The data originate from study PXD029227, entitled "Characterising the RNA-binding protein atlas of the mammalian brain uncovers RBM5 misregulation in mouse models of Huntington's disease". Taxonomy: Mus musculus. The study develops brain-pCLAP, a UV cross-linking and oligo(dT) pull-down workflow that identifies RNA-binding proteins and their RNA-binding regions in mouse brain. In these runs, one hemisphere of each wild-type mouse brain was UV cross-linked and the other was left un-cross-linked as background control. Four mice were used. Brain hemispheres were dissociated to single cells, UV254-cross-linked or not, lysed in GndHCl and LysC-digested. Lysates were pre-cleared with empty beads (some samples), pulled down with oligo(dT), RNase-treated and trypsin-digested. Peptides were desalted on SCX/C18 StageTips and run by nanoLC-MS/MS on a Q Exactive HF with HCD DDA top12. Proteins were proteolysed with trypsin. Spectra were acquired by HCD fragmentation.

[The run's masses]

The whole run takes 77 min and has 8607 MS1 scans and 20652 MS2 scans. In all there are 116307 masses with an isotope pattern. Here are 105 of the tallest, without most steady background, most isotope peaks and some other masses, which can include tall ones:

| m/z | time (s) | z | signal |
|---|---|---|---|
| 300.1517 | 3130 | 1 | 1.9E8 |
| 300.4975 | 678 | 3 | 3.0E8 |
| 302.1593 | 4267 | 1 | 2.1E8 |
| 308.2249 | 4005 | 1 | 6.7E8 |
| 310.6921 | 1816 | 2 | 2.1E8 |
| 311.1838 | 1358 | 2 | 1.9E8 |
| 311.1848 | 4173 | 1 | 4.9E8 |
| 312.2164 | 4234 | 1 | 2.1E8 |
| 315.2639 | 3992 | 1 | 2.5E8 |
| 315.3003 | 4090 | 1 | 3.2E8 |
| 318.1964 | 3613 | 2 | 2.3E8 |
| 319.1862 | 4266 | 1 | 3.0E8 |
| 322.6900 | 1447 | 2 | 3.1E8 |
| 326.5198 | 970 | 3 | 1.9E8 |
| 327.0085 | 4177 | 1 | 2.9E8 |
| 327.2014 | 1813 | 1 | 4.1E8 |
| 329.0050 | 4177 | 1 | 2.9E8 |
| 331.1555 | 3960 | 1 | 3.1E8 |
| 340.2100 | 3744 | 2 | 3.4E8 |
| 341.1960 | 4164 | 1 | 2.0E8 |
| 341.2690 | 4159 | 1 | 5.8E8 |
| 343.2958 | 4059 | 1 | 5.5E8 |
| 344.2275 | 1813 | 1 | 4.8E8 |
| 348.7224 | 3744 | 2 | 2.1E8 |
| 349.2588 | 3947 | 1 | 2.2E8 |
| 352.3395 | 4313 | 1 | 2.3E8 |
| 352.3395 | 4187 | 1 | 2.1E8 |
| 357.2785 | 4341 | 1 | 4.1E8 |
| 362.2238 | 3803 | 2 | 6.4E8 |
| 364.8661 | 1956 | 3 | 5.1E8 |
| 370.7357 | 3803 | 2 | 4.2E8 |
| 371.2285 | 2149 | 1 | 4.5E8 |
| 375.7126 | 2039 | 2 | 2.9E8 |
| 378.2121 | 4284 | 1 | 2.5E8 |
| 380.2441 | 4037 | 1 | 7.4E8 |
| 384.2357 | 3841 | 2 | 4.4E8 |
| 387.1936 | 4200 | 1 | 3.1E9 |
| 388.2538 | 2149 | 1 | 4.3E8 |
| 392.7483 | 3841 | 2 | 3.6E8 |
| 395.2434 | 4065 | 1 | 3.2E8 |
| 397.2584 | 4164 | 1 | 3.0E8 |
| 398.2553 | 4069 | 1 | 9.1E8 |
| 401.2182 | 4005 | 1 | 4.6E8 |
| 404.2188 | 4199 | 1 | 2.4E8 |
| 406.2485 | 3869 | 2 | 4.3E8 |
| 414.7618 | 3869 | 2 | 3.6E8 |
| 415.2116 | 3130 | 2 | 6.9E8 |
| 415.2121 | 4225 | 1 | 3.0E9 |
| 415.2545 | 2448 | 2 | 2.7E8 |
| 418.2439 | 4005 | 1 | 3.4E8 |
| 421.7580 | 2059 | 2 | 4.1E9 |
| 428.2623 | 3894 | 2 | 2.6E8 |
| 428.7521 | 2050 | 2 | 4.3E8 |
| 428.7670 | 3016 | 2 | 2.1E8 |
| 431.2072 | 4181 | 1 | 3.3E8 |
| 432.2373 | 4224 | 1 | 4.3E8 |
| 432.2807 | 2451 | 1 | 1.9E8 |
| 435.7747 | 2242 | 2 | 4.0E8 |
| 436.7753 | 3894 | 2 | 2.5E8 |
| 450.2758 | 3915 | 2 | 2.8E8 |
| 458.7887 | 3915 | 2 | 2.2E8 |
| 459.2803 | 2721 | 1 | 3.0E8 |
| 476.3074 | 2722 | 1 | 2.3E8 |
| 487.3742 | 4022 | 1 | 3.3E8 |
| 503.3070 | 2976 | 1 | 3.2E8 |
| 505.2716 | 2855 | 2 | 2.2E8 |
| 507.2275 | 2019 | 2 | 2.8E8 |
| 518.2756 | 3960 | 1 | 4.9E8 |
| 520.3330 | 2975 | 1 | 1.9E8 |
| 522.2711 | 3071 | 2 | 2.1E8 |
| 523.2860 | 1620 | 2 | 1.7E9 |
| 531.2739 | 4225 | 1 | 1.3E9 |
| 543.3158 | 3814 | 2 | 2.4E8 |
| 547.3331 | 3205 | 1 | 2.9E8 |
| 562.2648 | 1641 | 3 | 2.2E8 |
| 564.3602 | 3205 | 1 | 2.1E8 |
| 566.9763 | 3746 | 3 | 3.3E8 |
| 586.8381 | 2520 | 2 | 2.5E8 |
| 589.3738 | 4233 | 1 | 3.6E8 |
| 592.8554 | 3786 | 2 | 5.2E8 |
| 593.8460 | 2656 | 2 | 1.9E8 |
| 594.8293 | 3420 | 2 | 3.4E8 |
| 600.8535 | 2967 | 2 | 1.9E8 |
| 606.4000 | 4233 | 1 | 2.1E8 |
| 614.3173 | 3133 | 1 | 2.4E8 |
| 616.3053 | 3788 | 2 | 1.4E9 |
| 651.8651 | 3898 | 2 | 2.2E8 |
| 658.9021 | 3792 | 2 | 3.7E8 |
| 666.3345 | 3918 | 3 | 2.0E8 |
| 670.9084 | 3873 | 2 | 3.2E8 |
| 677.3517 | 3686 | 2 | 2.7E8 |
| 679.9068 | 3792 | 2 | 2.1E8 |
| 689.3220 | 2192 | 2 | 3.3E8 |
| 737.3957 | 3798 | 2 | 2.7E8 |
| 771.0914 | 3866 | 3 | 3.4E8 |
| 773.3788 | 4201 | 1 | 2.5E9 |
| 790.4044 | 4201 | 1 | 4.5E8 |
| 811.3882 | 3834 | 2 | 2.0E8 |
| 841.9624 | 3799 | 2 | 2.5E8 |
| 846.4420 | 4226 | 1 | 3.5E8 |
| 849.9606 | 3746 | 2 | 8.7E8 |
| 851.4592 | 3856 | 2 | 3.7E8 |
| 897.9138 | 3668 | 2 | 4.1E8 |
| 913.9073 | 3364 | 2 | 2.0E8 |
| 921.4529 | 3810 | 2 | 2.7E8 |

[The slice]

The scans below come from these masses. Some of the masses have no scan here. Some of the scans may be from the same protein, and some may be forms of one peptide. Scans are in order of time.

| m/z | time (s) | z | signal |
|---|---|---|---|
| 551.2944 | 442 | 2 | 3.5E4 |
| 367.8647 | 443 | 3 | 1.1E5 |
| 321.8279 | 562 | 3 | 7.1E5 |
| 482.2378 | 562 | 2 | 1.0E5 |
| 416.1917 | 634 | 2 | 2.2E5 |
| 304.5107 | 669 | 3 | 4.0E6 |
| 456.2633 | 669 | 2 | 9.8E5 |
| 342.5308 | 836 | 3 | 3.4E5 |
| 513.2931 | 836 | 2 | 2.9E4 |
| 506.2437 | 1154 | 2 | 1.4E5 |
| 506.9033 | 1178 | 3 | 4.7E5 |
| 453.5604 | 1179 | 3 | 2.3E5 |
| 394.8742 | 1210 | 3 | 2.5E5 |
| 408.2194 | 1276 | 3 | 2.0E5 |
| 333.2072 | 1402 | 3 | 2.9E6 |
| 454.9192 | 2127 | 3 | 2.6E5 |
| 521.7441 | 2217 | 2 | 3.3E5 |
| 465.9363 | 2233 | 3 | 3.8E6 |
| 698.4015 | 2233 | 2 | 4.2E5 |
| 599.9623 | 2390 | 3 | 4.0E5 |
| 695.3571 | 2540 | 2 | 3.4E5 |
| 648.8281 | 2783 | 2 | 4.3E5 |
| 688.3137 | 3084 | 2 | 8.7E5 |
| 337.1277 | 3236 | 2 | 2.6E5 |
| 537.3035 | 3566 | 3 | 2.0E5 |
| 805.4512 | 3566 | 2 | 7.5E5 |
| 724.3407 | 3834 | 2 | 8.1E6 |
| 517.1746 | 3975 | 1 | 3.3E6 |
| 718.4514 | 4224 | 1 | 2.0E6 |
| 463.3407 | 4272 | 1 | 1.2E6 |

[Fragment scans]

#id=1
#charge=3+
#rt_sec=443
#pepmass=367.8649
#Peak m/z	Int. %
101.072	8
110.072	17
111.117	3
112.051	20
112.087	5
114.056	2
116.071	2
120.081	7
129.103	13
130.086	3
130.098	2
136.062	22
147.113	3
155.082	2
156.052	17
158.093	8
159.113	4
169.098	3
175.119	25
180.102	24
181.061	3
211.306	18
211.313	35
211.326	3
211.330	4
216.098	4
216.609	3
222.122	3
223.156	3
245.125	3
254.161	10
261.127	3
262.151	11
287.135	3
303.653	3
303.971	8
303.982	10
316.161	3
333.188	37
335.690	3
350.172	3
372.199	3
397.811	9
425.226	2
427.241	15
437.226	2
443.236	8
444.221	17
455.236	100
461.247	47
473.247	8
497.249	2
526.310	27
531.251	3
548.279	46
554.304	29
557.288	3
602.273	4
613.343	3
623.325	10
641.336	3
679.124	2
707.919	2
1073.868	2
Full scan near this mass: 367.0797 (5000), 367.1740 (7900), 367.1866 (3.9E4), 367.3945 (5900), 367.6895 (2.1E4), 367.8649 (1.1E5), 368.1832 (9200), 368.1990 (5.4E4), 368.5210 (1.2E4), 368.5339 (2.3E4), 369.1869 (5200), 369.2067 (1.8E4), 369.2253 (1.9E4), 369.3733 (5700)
Candidates:
  RPSNVSQASR	almost certain
Protein: Sodium channel protein type 2 subunit alpha (Scn2a, B1AWN6)
Labelled peaks: 101.072: Q immonium, 112.087: R-NH3 immonium, 158.093: y1-NH3, 175.119: y1, 216.098: SQ internal, 222.122: y4-H2O(2+), 245.125: y2-NH3, 254.161: b2, 262.151: y2, 287.135: SQA internal, 316.161: y3-NH3, 333.188: y3, 427.241: a4, 437.226: b4-H2O, 443.236: y4-H2O, 444.221: y4-NH3, 455.236: b4, 461.247: y4, 526.310: a5, 531.251: y5-NH3, 548.279: y5, 554.304: b5, 613.343: a6, 623.325: b6-H2O, 641.336: b6

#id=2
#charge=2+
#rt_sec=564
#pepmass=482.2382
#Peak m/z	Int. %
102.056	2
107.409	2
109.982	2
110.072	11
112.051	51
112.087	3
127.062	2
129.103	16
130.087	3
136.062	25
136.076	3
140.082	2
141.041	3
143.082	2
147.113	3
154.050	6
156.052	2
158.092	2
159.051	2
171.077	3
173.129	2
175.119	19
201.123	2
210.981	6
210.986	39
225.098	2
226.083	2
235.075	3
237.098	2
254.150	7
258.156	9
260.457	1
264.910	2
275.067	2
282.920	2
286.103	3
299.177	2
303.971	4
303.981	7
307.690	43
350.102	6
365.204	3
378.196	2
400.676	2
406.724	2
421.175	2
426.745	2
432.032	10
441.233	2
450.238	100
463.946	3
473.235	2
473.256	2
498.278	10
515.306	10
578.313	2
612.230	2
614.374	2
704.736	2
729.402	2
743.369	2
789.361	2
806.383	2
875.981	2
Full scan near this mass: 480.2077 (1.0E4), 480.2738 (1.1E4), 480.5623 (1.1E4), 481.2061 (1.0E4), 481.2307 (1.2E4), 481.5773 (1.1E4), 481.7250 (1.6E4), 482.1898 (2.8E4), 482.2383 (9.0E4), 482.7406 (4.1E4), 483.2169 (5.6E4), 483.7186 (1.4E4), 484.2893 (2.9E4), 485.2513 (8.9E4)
Candidates:
  SM[Oxidation]DVPSRR	highly likely
Protein: U2 snRNP-associated SURP motif-containing protein (U2surp, Q6NV83)
Labelled peaks: 112.087: R-NH3 immonium, 158.092: y1-NH3, 171.077: b2-CH4SO, 175.119: y1, 235.075: b2, 258.156: y4(2+), 286.103: b3-CH4SO, 299.177: y5-NH3(2+), 307.690: y5(2+), 350.102: b3, 365.204: y6(2+), 450.238: precursor-CH4SO(2+), 473.235: precursor-H2O(2+), 498.278: y4-NH3, 515.306: y4, 614.374: y5, 729.402: y6, 789.361: b7

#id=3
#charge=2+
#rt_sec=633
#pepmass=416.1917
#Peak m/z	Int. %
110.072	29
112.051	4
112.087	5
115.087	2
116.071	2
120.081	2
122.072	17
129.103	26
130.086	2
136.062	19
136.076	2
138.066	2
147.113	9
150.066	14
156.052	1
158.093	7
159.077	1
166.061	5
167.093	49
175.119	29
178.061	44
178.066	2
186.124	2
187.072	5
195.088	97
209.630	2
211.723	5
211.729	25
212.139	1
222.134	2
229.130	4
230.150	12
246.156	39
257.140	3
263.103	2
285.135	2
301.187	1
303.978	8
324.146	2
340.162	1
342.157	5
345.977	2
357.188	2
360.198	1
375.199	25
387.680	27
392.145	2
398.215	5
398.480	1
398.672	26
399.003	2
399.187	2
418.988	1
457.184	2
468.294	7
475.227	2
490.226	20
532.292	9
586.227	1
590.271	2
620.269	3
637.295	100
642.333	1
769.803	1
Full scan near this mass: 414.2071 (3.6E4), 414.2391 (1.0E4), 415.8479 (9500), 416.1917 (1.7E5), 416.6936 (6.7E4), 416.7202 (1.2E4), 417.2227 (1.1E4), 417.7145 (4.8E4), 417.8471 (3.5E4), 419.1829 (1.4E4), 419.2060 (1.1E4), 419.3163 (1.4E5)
Candidates:
  GHFDEAR	almost certain
Protein: Tetratricopeptide repeat protein 7B (Ttc7b, E9Q6P5)
Labelled peaks: 110.072: H immonium, 112.087: R-NH3 immonium, 120.081: F immonium, 158.093: y1-NH3, 167.093: a2, 175.119: y1, 195.088: b2, 229.130: y2-NH3, 246.156: y2, 257.140: HF-CO internal, 263.103: FD internal, 285.135: HF internal, 324.146: b3-H2O, 342.157: b3, 357.188: y3-H2O, 375.199: y3, 387.680: y6(2+), 392.145: FDE internal, 457.184: b4, 490.226: y4, 586.227: b5, 620.269: y5-NH3, 637.295: y5

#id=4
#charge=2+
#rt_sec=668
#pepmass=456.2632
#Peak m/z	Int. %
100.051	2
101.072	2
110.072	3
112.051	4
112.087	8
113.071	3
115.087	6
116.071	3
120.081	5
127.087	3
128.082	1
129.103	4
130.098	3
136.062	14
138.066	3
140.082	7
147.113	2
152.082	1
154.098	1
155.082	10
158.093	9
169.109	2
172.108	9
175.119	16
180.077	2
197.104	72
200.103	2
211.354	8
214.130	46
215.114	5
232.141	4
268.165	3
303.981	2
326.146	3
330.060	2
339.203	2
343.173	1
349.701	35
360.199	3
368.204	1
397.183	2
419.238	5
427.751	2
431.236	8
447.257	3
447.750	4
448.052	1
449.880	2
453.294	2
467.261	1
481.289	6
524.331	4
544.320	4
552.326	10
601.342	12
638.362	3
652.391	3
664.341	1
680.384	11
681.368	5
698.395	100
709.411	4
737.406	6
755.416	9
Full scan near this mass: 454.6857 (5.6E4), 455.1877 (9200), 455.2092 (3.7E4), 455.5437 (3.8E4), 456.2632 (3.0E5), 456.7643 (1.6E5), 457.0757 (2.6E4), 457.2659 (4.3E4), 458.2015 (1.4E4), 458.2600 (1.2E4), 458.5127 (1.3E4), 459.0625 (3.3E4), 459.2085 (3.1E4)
Candidates:
  GRPIAGQGR	highly likely
Labelled peaks: 101.072: Q immonium, 112.087: R-NH3 immonium, 158.093: y1-NH3, 175.119: y1, 197.104: b2-NH3, 214.130: b2, 215.114: y2-NH3, 232.141: y2, 339.203: PIAG internal, 343.173: y3-NH3, 349.701: y7(2+), 360.199: y3, 419.238: y8-NH3(2+), 427.751: y8(2+), 447.257: precursor-H2O(2+), 447.750: precursor-NH3(2+), 467.261: PIAGQ internal, 524.331: a6, 552.326: b6, 601.342: y6, 652.391: a7, 680.384: b7, 681.368: y7-NH3, 698.395: y7, 709.411: a8, 737.406: b8

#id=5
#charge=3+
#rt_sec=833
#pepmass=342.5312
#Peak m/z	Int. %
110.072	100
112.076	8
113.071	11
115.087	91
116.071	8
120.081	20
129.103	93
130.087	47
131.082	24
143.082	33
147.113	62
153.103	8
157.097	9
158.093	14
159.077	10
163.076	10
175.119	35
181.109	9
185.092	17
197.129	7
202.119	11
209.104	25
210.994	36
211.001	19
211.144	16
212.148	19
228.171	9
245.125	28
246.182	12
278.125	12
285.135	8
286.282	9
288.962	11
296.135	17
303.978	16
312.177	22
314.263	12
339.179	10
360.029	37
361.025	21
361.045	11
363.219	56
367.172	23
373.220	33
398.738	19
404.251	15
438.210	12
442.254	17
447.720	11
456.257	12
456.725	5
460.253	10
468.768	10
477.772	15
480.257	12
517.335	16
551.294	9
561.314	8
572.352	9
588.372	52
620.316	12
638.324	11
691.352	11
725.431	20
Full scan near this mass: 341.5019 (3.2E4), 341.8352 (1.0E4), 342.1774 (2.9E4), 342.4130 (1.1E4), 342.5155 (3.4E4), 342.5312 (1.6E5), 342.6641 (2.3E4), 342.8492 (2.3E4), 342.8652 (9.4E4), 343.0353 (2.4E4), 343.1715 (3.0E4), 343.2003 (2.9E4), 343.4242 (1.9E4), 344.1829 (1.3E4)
Candidates:
  AASAHAIGTVK	almost certain
Protein: cAMP-dependent protein kinase type II-beta regulatory subunit (Prkar2b, P31324)
Labelled peaks: 110.072: H immonium, 115.087: a2, 129.103: y1-H2O, 130.087: y1-NH3, 131.082: AS-CO internal, 143.082: b2, 147.113: y1, 159.077: AS internal, 181.109: AH-CO internal, 202.119: a3, 209.104: AH internal, 228.171: y2-H2O, 246.182: y2, 278.125: SAH-H2O internal, 296.135: SAH internal, 363.219: y7(2+), 367.172: ASAH internal, 398.738: y8(2+), 404.251: y4, 438.210: b5, 442.254: y9(2+), 468.768: y10-H2O(2+), 477.772: y10(2+), 517.335: y5, 588.372: y6, 725.431: y7

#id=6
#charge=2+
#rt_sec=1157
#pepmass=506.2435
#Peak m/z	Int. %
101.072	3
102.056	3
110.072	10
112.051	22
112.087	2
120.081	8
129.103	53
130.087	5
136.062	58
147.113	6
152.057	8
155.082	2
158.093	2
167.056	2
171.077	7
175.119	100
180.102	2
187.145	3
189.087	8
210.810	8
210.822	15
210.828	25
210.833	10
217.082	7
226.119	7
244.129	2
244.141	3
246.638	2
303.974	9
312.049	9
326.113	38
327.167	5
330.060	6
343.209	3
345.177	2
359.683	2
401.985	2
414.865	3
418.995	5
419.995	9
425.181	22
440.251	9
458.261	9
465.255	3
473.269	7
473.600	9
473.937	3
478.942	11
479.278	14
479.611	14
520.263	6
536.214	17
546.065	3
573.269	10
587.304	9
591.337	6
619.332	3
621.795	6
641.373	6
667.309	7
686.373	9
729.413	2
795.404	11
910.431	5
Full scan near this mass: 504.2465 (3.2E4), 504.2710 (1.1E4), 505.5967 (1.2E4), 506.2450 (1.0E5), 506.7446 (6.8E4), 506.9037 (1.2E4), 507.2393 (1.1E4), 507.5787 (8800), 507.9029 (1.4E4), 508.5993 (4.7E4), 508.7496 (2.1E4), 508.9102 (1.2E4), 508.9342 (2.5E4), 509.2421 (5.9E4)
Candidates:
  TDKLEVC[Trioxidation]R	highly likely
Protein: Muscleblind-like protein 2 (Mbnl2, Q8C181)
Labelled peaks: 102.056: E immonium, 112.087: R-NH3 immonium, 158.093: y1-NH3, 175.119: y1, 189.087: a2, 217.082: b2, 326.113: y2, 327.167: b3-H2O, 345.177: b3, 425.181: y3, 440.251: b4-H2O, 458.261: b4, 536.214: y4-H2O, 587.304: b5, 667.309: y5, 686.373: b6, 795.404: y6, 910.431: y7

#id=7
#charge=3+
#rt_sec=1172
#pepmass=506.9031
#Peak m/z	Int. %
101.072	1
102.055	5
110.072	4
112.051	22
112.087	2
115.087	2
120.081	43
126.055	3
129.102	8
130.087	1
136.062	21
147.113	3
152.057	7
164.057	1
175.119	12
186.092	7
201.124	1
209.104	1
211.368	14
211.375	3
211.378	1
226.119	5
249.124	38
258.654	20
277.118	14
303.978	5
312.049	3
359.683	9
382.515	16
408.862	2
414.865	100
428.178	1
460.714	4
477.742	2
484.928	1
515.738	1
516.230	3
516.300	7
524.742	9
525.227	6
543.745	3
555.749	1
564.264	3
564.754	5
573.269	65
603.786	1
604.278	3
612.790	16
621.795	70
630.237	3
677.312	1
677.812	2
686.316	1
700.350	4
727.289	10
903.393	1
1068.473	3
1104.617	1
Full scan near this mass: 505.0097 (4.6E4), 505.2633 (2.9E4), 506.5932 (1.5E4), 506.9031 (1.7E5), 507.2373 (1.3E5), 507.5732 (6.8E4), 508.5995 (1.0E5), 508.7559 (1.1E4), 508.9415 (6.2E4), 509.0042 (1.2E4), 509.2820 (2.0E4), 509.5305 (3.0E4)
Candidates:
  FEPPQSDSDGQRR	almost certain
Protein: U2 snRNP-associated SURP motif-containing protein (U2surp, Q6NV83)
Labelled peaks: 101.072: Q immonium, 102.055: E immonium, 112.087: R-NH3 immonium, 120.081: F immonium, 175.119: y1, 226.119: PQ internal, 249.124: a2, 258.654: y4(2+), 277.118: b2, 359.683: y6(2+), 382.515: y10(3+), 414.865: y11(3+), 428.178: PQSD internal, 460.714: y8(2+), 515.738: y9-H2O(2+), 516.230: y9-NH3(2+), 516.300: y4, 524.742: y9(2+), 525.227: PPQSD internal, 564.264: y10-H2O(2+), 564.754: y10-NH3(2+), 573.269: y10(2+), 612.790: y11-H2O(2+), 621.795: y11(2+), 630.237: PQSDSD internal, 677.312: y12-H2O(2+), 677.812: y12-H2O(2+) 13C, 686.316: b6, 700.350: y6-H2O, 903.393: y8-NH3

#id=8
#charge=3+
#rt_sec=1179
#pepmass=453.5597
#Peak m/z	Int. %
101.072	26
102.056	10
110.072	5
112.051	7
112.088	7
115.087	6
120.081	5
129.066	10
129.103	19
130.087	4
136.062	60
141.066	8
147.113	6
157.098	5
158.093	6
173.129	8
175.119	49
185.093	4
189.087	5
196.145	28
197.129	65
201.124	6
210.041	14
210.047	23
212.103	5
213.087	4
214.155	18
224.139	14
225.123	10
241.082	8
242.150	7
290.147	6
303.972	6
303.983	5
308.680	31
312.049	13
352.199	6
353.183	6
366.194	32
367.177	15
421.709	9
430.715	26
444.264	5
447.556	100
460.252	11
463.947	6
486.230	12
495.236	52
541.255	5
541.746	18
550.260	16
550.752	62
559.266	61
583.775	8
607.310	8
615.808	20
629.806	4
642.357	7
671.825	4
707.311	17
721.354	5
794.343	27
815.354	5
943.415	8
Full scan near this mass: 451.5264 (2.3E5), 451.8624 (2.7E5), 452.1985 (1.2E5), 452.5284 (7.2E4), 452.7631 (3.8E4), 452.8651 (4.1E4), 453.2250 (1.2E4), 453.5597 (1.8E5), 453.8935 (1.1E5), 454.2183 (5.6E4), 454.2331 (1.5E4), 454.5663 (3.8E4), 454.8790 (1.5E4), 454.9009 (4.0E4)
Candidates:
  QLQEEDRGIDR	almost certain
Protein: Calcium uniporter protein, mitochondrial (Mcu, Q3UMR5)
Labelled peaks: 101.072: a1, 102.056: E immonium, 112.088: R-NH3 immonium, 158.093: y1-NH3, 175.119: y1, 214.155: a2, 224.139: b2-H2O, 225.123: b2-NH3, 242.150: b2, 290.147: y2, 308.680: y5(2+), 352.199: b3-H2O, 353.183: b3-NH3, 366.194: y6(2+), 421.709: y7-H2O(2+), 430.715: y7(2+), 447.556: precursor-H2O(3+), 460.252: y4, 486.230: y8-H2O(2+), 495.236: y8(2+), 550.260: y9-H2O(2+), 550.752: y9-NH3(2+), 559.266: y9(2+), 583.775: b10-H2O(2+), 615.808: y10(2+)

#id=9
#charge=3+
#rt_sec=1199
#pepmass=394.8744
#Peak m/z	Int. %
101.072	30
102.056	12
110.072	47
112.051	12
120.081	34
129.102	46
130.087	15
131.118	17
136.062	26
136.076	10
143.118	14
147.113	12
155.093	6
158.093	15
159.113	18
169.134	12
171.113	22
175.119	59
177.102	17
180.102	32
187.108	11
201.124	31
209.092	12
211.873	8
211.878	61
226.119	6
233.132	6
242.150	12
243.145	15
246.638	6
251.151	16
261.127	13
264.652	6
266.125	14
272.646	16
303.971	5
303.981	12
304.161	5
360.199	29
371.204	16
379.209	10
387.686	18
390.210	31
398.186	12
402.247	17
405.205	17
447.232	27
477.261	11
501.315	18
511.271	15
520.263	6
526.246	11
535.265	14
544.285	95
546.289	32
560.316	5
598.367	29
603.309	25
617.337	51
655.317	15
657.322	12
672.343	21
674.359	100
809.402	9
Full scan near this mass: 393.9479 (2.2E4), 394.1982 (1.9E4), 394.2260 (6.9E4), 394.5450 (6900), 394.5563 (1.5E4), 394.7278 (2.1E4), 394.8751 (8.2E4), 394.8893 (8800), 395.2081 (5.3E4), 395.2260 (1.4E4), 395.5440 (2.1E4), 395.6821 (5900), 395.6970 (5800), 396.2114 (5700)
Candidates:
  IM[Oxidation]IHQPSGGAR	almost certain
Protein: ATP-dependent Clp protease proteolytic subunit, mitochondrial (Clpp, O88696)
Labelled peaks: 101.072: Q immonium, 110.072: H immonium, 158.093: y1-NH3, 175.119: y1, 233.132: a2, 261.127: b2, 272.646: y6(2+), 360.199: y4, 379.209: IHQ internal, 398.186: M[Oxidation]IH internal, 405.205: y8(2+), 447.232: y5, 511.271: b4, 526.246: M[Oxidation]IHQ internal, 535.265: y10(2+), 544.285: y6, 655.317: y7-NH3, 672.343: y7, 809.402: y8

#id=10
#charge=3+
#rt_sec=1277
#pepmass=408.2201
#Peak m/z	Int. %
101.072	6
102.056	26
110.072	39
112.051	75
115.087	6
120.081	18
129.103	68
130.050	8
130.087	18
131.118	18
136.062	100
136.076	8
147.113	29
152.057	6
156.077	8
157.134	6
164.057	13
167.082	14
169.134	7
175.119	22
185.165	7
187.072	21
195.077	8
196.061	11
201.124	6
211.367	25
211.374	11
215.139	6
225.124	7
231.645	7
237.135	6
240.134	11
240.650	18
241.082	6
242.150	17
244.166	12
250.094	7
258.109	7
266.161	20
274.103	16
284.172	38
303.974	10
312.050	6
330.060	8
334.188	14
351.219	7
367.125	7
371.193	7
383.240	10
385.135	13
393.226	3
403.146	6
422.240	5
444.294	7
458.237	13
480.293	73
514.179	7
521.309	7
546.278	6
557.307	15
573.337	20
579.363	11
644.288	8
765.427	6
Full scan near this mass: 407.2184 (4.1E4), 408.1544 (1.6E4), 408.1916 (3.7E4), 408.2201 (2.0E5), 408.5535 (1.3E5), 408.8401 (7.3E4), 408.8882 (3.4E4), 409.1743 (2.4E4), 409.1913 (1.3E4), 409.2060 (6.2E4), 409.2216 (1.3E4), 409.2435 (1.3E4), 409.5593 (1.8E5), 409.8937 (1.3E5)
Candidates:
  LQESGEVPVHK	almost certain
Protein: Protein lin-7 homolog A (Lin7a, Q8JZS0)
Labelled peaks: 101.072: Q immonium, 102.056: E immonium, 110.072: H immonium, 129.103: y1-H2O, 130.087: y1-NH3, 147.113: y1, 225.124: b2-NH3, 240.650: y4(2+), 242.150: b2, 266.161: y2-H2O, 274.103: ESG internal, 284.172: y2, 334.188: PVH internal, 371.193: b3, 383.240: y3, 403.146: ESGE internal, 480.293: y4, 546.278: y10-H2O(2+), 579.363: y5, 644.288: b6, 765.427: y7

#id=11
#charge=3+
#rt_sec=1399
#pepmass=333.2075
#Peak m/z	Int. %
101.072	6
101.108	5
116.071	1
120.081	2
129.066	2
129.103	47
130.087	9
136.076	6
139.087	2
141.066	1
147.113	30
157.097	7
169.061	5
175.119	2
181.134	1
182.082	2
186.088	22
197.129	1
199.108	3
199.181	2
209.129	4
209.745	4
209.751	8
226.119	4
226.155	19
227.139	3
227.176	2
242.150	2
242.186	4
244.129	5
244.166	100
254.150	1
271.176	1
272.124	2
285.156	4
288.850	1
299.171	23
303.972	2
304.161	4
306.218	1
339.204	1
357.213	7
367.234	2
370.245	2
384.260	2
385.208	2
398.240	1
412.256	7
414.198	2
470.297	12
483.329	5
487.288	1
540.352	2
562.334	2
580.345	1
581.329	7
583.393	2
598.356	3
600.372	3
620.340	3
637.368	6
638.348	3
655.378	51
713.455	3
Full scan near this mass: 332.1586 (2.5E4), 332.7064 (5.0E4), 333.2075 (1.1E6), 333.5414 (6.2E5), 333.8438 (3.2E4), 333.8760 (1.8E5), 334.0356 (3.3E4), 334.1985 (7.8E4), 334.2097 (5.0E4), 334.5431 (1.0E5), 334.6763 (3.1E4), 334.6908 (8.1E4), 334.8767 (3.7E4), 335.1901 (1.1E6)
Candidates:
  VGQLLKDPK	almost certain
Protein: ATP synthase peripheral stalk subunit OSCP, mitochondrial (Atp5po, Q9DB20)
Labelled peaks: 101.072: Q immonium, 101.108: K immonium, 129.103: a2, 130.087: y1-NH3, 139.087: b2-H2O, 147.113: y1, 157.097: b2, 186.088: GQ internal, 199.181: LL-CO internal, 226.155: y2-H2O, 227.139: y2-NH3, 227.176: LL internal, 242.150: QL internal, 242.186: LK internal, 244.129: KD internal, 244.166: y2, 285.156: b3, 299.171: GQL internal, 357.213: LKD internal, 370.245: a4, 398.240: b4, 412.256: y7-H2O(2+), 470.297: LLKD internal, 483.329: QLLK internal, 487.288: y4, 600.372: y5, 713.455: y6

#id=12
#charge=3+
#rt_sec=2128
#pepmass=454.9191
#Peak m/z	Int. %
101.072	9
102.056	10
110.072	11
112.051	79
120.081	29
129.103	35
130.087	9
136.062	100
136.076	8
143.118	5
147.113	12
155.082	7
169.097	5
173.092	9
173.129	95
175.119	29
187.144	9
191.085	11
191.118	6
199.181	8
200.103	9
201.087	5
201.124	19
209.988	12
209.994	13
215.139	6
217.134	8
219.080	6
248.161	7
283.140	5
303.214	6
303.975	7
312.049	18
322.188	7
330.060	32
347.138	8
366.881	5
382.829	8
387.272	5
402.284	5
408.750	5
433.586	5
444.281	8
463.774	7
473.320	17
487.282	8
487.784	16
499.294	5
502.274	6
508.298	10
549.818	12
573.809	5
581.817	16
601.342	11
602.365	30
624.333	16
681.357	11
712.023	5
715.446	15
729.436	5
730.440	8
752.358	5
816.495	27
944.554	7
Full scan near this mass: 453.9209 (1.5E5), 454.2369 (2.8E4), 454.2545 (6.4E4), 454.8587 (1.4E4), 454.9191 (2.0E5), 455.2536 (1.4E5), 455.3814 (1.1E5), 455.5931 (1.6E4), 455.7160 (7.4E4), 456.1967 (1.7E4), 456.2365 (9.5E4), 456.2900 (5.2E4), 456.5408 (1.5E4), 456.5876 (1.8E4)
Candidates:
  SLM[Oxidation]AQTLEAVKR	almost certain
Protein: Small ribosomal subunit protein uS7m (Mrps7, Q80X85)
Labelled peaks: 101.072: Q immonium, 102.056: E immonium, 173.129: a2, 175.119: y1, 201.124: b2, 303.214: y2, 347.138: M[Oxidation]AQ internal, 402.284: y3, 408.750: y7(2+), 433.586: precursor-CH4SO(3+), 463.774: y8-H2O(2+), 473.320: y4, 499.294: y9-H2O(2+), 508.298: y9(2+), 549.818: y10-CH4SO(2+), 581.817: y10(2+), 602.365: y5, 715.446: y6, 816.495: y7, 944.554: y8

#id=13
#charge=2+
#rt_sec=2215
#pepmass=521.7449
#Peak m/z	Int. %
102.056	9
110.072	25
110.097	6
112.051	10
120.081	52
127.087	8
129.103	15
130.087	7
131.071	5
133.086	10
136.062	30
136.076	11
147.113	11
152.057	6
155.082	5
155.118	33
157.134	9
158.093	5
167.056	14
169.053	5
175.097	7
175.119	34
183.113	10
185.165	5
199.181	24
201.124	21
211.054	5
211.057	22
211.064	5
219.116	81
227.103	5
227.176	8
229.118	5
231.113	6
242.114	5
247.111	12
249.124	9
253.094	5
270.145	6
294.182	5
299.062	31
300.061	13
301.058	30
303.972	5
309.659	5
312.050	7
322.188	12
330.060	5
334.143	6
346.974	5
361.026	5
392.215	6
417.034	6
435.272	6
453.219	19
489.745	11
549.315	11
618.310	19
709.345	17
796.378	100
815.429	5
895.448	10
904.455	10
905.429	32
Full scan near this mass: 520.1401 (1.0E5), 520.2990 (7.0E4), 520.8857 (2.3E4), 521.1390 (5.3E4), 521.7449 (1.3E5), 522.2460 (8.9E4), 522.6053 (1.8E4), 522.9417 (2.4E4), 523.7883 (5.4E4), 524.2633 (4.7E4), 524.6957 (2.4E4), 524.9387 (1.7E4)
Candidates:
  M[Oxidation]VSC[Carbamidomethyl]NIFR	almost certain
Protein: Serine/threonine-protein phosphatase 2A 56 kDa regulatory subunit epsilon isoform (Ppp2r5e, Q61151)
Labelled peaks: 120.081: F immonium, 158.093: y1-NH3, 175.119: y1, 183.113: b2-CH4SO, 219.116: a2, 247.111: b2, 270.145: b3-CH4SO, 322.188: y2, 334.143: b3, 435.272: y3, 489.745: precursor-CH4SO(2+), 549.315: y4, 709.345: y5, 796.378: y6, 895.448: y7

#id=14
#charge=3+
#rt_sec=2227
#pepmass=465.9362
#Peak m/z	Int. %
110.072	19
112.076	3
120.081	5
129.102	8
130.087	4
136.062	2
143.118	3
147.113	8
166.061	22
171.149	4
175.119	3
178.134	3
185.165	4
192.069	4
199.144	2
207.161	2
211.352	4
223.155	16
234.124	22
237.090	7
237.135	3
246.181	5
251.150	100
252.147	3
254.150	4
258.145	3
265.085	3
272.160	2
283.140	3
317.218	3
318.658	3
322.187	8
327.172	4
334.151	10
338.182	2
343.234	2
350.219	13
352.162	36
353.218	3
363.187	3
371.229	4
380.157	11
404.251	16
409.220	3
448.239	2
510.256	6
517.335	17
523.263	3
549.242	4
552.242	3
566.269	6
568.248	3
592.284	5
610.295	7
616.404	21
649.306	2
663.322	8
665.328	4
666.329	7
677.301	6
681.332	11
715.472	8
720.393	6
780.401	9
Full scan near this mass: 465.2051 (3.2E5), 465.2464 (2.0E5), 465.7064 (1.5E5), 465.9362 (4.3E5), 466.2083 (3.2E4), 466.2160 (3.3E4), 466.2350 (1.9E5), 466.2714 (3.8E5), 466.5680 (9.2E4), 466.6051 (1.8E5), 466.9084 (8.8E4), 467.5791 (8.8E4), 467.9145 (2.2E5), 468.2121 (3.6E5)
Candidates:
  LSHANSAVVLSAVK	highly likely
  LHSANSAVVLSAVK	less likely
Protein: AP-2 complex subunit beta (Ap2b1, Q9DBG3) (or a close relative)
Labelled peaks for the leading candidate: 110.072: H immonium, 129.102: y1-H2O, 130.087: y1-NH3, 147.113: y1, 246.181: y2, 254.150: LSA-H2O internal, 258.145: SAV internal, 272.160: LSA internal, 317.218: y3, 338.182: b3, 371.229: VLSA internal, 404.251: y4, 409.220: b4, 517.335: y5, 523.263: b5, 592.284: b6-H2O, 610.295: b6, 616.404: y6, 663.322: b7-H2O, 681.332: b7, 715.472: y7, 780.401: b8

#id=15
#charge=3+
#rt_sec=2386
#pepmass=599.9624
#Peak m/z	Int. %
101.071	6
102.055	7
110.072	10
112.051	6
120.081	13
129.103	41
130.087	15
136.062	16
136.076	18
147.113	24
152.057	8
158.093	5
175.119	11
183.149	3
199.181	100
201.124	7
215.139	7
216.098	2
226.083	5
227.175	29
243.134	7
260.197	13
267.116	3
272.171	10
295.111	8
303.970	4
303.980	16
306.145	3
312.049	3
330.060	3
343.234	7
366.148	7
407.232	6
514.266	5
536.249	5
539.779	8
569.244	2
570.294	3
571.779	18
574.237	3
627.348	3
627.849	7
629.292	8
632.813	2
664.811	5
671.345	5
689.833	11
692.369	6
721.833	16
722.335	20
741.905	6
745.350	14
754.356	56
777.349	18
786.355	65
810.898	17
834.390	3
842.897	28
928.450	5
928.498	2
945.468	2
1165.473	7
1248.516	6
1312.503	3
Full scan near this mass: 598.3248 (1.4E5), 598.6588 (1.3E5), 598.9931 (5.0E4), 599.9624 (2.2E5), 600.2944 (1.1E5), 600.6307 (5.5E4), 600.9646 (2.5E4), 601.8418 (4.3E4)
Candidates:
  LLENADDREATYM[Oxidation]LK	almost certain
Protein: Ephexin-1 (Ngef, Q8CHT1)
Labelled peaks: 102.055: E immonium, 129.103: y1-H2O, 130.087: y1-NH3, 136.076: Y immonium, 147.113: y1, 199.181: a2, 215.139: LE-CO internal, 227.175: b2, 243.134: LE internal, 260.197: y2, 343.234: y3-CH4SO, 407.232: y3, 514.266: y8(2+), 539.779: y9-CH4SO(2+), 570.294: y4, 571.779: y9(2+), 629.292: y10(2+), 632.813: y11-CH4SO(2+), 664.811: y11(2+), 671.345: y5, 689.833: y12-CH4SO(2+), 721.833: y12(2+), 722.335: y12(2+) 13C, 754.356: y13-CH4SO(2+), 777.349: y13-H2O(2+), 786.355: y13(2+), 810.898: y14-CH4SO(2+), 834.390: y14-NH3(2+), 842.897: y14(2+)

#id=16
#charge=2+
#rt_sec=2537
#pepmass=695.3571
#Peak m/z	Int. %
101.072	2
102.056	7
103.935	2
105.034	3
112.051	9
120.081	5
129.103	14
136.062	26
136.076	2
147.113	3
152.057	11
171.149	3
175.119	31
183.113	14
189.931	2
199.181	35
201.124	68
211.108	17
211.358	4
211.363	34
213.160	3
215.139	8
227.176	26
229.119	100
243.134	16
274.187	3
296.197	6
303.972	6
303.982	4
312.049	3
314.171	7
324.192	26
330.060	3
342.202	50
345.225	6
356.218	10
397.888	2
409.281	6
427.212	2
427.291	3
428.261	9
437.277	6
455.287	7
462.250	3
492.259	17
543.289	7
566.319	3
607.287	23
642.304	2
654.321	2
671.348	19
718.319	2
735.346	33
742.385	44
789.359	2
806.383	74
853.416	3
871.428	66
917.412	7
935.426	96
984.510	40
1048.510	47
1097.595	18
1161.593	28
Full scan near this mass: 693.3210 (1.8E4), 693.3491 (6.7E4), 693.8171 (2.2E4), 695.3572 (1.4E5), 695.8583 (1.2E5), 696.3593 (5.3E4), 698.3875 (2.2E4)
Candidates:
  EVLLEAQDM[Oxidation]AVR	almost certain
Protein: Large ribosomal subunit protein uL22m (Mrpl22, Q8BU88)
Labelled peaks: 101.072: Q immonium, 102.056: a1, 175.119: y1, 199.181: LL-CO internal, 201.124: a2, 211.108: b2-H2O, 213.160: VL internal, 215.139: LE-CO internal, 227.176: LL internal, 229.119: b2, 243.134: LE internal, 274.187: y2, 314.171: LEA internal, 324.192: b3-H2O, 342.202: b3, 345.225: y3, 356.218: LLE internal, 427.291: a4, 428.261: y4-CH4SO, 437.277: b4-H2O, 455.287: b4, 492.259: y4, 543.289: y5-CH4SO, 566.319: b5-H2O, 607.287: y5, 671.348: y6-CH4SO, 718.319: y6-NH3, 735.346: y6, 742.385: y7-CH4SO, 789.359: y7-NH3, 806.383: y7, 871.428: y8-CH4SO, 917.412: y8-H2O, 935.426: y8, 984.510: y9-CH4SO, 1048.510: y9, 1097.595: y10-CH4SO, 1161.593: y10

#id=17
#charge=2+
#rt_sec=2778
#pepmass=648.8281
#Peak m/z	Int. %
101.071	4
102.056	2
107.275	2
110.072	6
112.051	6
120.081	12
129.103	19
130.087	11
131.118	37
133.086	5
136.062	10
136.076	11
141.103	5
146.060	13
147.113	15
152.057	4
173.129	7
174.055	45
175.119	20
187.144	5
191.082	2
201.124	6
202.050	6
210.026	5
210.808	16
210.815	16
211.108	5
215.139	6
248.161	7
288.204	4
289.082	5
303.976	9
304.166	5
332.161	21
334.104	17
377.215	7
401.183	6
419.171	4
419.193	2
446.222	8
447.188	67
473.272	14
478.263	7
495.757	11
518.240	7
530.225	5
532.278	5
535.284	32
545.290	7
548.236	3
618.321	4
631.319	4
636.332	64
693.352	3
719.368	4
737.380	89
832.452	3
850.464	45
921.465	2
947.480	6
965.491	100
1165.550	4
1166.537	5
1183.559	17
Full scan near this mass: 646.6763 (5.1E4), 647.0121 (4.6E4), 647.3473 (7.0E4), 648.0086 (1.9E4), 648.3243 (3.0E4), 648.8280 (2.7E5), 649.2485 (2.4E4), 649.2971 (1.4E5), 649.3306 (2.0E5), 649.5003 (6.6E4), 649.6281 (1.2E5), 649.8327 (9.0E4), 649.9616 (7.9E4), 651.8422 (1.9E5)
Candidates:
  LW[Dioxidation]DLTTGTTTR	highly likely
Protein: Small ribosomal subunit protein RACK1 (Rack1, P68040)
Labelled peaks: 175.119: y1, 187.144: LT-CO internal, 215.139: LT internal, 304.166: a2, 332.161: b2, 334.104: W[Dioxidation]D internal, 377.215: y3, 419.193: a3, 447.188: b3, 478.263: y4, 535.284: y5, 548.236: W[Dioxidation]DLT internal, 618.321: y6-H2O, 636.332: y6, 719.368: y7-H2O, 737.380: y7, 832.452: y8-H2O, 850.464: y8, 947.480: y9-H2O, 965.491: y9, 1165.550: y10-H2O, 1166.537: y10-NH3, 1183.559: y10

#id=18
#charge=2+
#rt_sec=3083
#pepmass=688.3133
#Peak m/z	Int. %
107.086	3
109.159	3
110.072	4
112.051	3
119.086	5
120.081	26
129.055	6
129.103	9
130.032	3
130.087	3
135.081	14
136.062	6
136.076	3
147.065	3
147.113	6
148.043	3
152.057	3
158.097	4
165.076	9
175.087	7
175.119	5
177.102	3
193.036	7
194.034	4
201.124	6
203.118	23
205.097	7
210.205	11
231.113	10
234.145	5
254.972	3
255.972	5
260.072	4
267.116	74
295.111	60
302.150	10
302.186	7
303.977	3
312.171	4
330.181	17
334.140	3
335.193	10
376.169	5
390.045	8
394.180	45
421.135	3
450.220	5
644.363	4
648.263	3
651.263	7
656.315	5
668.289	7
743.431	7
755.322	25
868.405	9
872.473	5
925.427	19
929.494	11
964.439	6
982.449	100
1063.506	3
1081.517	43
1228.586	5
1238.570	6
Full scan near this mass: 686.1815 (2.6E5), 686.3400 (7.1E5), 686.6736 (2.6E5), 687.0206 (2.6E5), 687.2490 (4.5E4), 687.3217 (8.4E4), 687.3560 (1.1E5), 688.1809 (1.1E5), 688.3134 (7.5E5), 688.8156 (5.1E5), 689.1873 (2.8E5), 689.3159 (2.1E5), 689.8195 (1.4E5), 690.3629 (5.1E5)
Candidates:
  M[Oxidation]FVGGLSW[Dioxidation]DTSK	highly likely
Protein: Heterogeneous nuclear ribonucleoprotein A/B (Hnrnpab, Q99020)
Labelled peaks: 120.081: F immonium, 129.103: y1-H2O, 130.087: y1-NH3, 147.113: y1, 201.124: LS internal, 231.113: b2-CH4SO, 234.145: y2, 267.116: a2, 295.111: b2, 330.181: b3-CH4SO, 335.193: y3, 376.169: b3-H2O, 394.180: b3, 421.135: SW[Dioxidation]D internal, 450.220: y4, 651.263: y5-NH3, 656.315: precursor-CH4SO(2+), 668.289: y5, 755.322: y6, 868.405: y7, 925.427: y8, 964.439: y9-H2O, 982.449: y9, 1063.506: y10-H2O, 1081.517: y10, 1228.586: y11

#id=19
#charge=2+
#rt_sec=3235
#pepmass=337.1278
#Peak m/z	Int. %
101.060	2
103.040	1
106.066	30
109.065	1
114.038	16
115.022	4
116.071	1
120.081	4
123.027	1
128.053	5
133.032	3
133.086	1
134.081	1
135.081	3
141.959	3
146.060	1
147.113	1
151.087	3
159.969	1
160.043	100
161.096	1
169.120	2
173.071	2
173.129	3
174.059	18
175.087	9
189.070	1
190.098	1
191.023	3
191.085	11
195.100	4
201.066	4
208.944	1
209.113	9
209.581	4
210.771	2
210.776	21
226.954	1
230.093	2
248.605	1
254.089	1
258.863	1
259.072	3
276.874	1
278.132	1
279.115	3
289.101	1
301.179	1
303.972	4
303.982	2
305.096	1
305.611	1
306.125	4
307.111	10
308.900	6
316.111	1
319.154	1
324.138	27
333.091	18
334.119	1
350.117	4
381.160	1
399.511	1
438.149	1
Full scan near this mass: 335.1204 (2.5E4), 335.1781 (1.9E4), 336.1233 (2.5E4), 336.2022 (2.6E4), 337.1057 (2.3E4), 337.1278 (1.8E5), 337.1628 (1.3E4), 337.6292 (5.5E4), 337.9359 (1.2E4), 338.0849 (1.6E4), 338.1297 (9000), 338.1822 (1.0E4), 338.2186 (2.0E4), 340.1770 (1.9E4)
Candidates: no peptide assigned

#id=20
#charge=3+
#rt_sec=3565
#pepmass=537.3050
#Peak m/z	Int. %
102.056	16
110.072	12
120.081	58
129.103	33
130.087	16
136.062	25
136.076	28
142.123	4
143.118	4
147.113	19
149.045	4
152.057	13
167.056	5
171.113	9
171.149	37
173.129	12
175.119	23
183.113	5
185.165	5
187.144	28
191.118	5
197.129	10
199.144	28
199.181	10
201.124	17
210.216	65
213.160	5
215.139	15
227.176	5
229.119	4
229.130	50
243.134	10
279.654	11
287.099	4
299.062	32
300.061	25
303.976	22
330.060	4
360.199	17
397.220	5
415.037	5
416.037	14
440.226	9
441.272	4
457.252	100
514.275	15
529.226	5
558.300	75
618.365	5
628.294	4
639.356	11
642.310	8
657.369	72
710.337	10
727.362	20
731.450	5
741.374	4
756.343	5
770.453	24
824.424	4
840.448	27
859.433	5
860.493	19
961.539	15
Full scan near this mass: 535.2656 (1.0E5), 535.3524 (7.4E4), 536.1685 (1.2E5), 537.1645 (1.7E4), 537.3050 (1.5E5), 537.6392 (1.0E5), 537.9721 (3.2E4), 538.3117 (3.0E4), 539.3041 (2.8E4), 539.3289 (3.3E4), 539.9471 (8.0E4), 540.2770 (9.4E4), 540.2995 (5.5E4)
Candidates:
  VVLEDGNLLVTPGAGR	almost certain
Protein: Dihydropyrimidinase-related protein 4 (Dpysl4, O35098)
Labelled peaks: 102.056: E immonium, 171.149: a2, 173.129: VT-CO internal, 175.119: y1, 183.113: VT-H2O internal, 185.165: VL-CO internal, 199.144: b2, 199.181: LL-CO internal, 201.124: VT internal, 213.160: VL internal, 215.139: LE-CO internal, 227.176: LL internal, 229.130: y5(2+), 243.134: LE internal, 279.654: y6(2+), 287.099: DGN internal, 360.199: y4, 440.226: y5-NH3, 441.272: b4, 457.252: y5, 558.300: y6, 639.356: y7-H2O, 657.369: y7, 710.337: b7-NH3, 727.362: b7, 770.453: y8, 840.448: b8

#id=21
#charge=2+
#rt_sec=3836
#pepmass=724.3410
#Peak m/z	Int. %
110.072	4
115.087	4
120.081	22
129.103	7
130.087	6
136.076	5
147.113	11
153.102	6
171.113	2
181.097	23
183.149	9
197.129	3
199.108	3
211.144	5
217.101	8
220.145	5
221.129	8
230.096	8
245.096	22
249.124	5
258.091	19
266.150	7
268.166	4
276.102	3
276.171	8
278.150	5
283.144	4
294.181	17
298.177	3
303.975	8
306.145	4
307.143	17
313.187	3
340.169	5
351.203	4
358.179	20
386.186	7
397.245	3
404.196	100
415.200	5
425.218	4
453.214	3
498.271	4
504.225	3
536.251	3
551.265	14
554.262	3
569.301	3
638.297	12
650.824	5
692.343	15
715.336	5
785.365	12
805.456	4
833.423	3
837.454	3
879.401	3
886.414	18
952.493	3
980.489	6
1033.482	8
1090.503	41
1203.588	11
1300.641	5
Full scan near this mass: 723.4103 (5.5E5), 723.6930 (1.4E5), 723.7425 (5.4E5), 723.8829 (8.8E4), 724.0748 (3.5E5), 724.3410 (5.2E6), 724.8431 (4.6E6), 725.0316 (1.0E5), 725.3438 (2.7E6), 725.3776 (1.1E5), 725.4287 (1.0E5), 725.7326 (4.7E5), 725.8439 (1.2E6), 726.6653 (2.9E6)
Candidates:
  M[Oxidation]PLGFTFSFPC[Carbamidomethyl]K	almost certain
Protein: Hexokinase-1 (Hk1, P17710)
Labelled peaks: 120.081: F immonium, 129.103: y1-H2O, 130.087: y1-NH3, 147.113: y1, 171.113: LG internal, 181.097: b2-CH4SO, 183.149: PL-CO internal, 211.144: PL internal, 217.101: a2, 221.129: FT-CO internal, 230.096: PC[Carbamidomethyl]-CO internal, 245.096: b2, 249.124: FT internal, 258.091: PC[Carbamidomethyl] internal, 268.166: PLG internal, 294.181: b3-CH4SO, 306.145: GFT internal, 307.143: y2, 340.169: b3-H2O, 351.203: b4-CH4SO, 358.179: b3, 386.186: y3-H2O, 404.196: y3, 415.200: b4, 453.214: GFTF internal, 498.271: b5-CH4SO, 551.265: y4, 638.297: y5, 650.824: y11(2+), 692.343: precursor-CH4SO(2+), 715.336: precursor-H2O(2+), 785.365: y6, 833.423: b8-CH4SO, 879.401: b8-H2O, 886.414: y7, 980.489: b9-CH4SO, 1033.482: y8, 1090.503: y9, 1203.588: y10, 1300.641: y11

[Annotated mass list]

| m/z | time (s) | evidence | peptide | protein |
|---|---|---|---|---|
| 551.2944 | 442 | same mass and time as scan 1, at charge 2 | RPSNVSQASR | Scn2a |
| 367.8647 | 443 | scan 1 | RPSNVSQASR | Scn2a |
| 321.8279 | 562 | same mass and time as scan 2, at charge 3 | SM[Oxidation]DVPSRR | U2surp |
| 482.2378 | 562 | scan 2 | SM[Oxidation]DVPSRR | U2surp |
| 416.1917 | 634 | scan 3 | GHFDEAR | Ttc7b |
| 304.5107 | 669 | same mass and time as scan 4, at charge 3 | GRPIAGQGR | - |
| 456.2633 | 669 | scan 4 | GRPIAGQGR | - |
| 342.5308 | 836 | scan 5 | AASAHAIGTVK | Prkar2b |
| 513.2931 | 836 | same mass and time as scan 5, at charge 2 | AASAHAIGTVK | Prkar2b |
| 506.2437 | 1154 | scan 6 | TDKLEVC[Trioxidation]R | Mbnl2 |
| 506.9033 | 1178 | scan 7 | FEPPQSDSDGQRR | U2surp |
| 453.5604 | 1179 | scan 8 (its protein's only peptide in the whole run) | QLQEEDRGIDR | Mcu (rests on one peptide) |
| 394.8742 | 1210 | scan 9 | IM[Oxidation]IHQPSGGAR | Clpp |
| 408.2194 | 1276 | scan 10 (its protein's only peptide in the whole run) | LQESGEVPVHK | Lin7a (rests on one peptide) |
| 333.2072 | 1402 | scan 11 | VGQLLKDPK | Atp5po |
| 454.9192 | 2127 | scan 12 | SLM[Oxidation]AQTLEAVKR | Mrps7 |
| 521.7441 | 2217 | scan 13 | M[Oxidation]VSC[Carbamidomethyl]NIFR | Ppp2r5e |
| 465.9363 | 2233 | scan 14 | LSHANSAVVLSAVK | Ap2b1 (or a close relative) |
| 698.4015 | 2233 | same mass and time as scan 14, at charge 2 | LSHANSAVVLSAVK | Ap2b1 (or a close relative) |
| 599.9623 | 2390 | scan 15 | LLENADDREATYM[Oxidation]LK | Ngef |
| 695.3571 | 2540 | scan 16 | EVLLEAQDM[Oxidation]AVR | Mrpl22 |
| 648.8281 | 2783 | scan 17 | LW[Dioxidation]DLTTGTTTR | Rack1 |
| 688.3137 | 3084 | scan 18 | M[Oxidation]FVGGLSW[Dioxidation]DTSK | Hnrnpab |
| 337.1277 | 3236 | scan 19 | unknown | - |
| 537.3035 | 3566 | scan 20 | VVLEDGNLLVTPGAGR | Dpysl4 |
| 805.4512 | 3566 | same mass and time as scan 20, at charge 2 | VVLEDGNLLVTPGAGR | Dpysl4 |
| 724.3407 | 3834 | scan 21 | M[Oxidation]PLGFTFSFPC[Carbamidomethyl]K | Hk1 |
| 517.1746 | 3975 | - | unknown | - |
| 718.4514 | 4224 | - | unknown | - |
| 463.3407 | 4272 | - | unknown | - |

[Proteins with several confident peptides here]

- Scans 2 and 7: 2 peptides of U2 snRNP-associated SURP motif-containing protein (U2surp, Q6NV83). These scans cover residues 231-251 of its 1029 residues.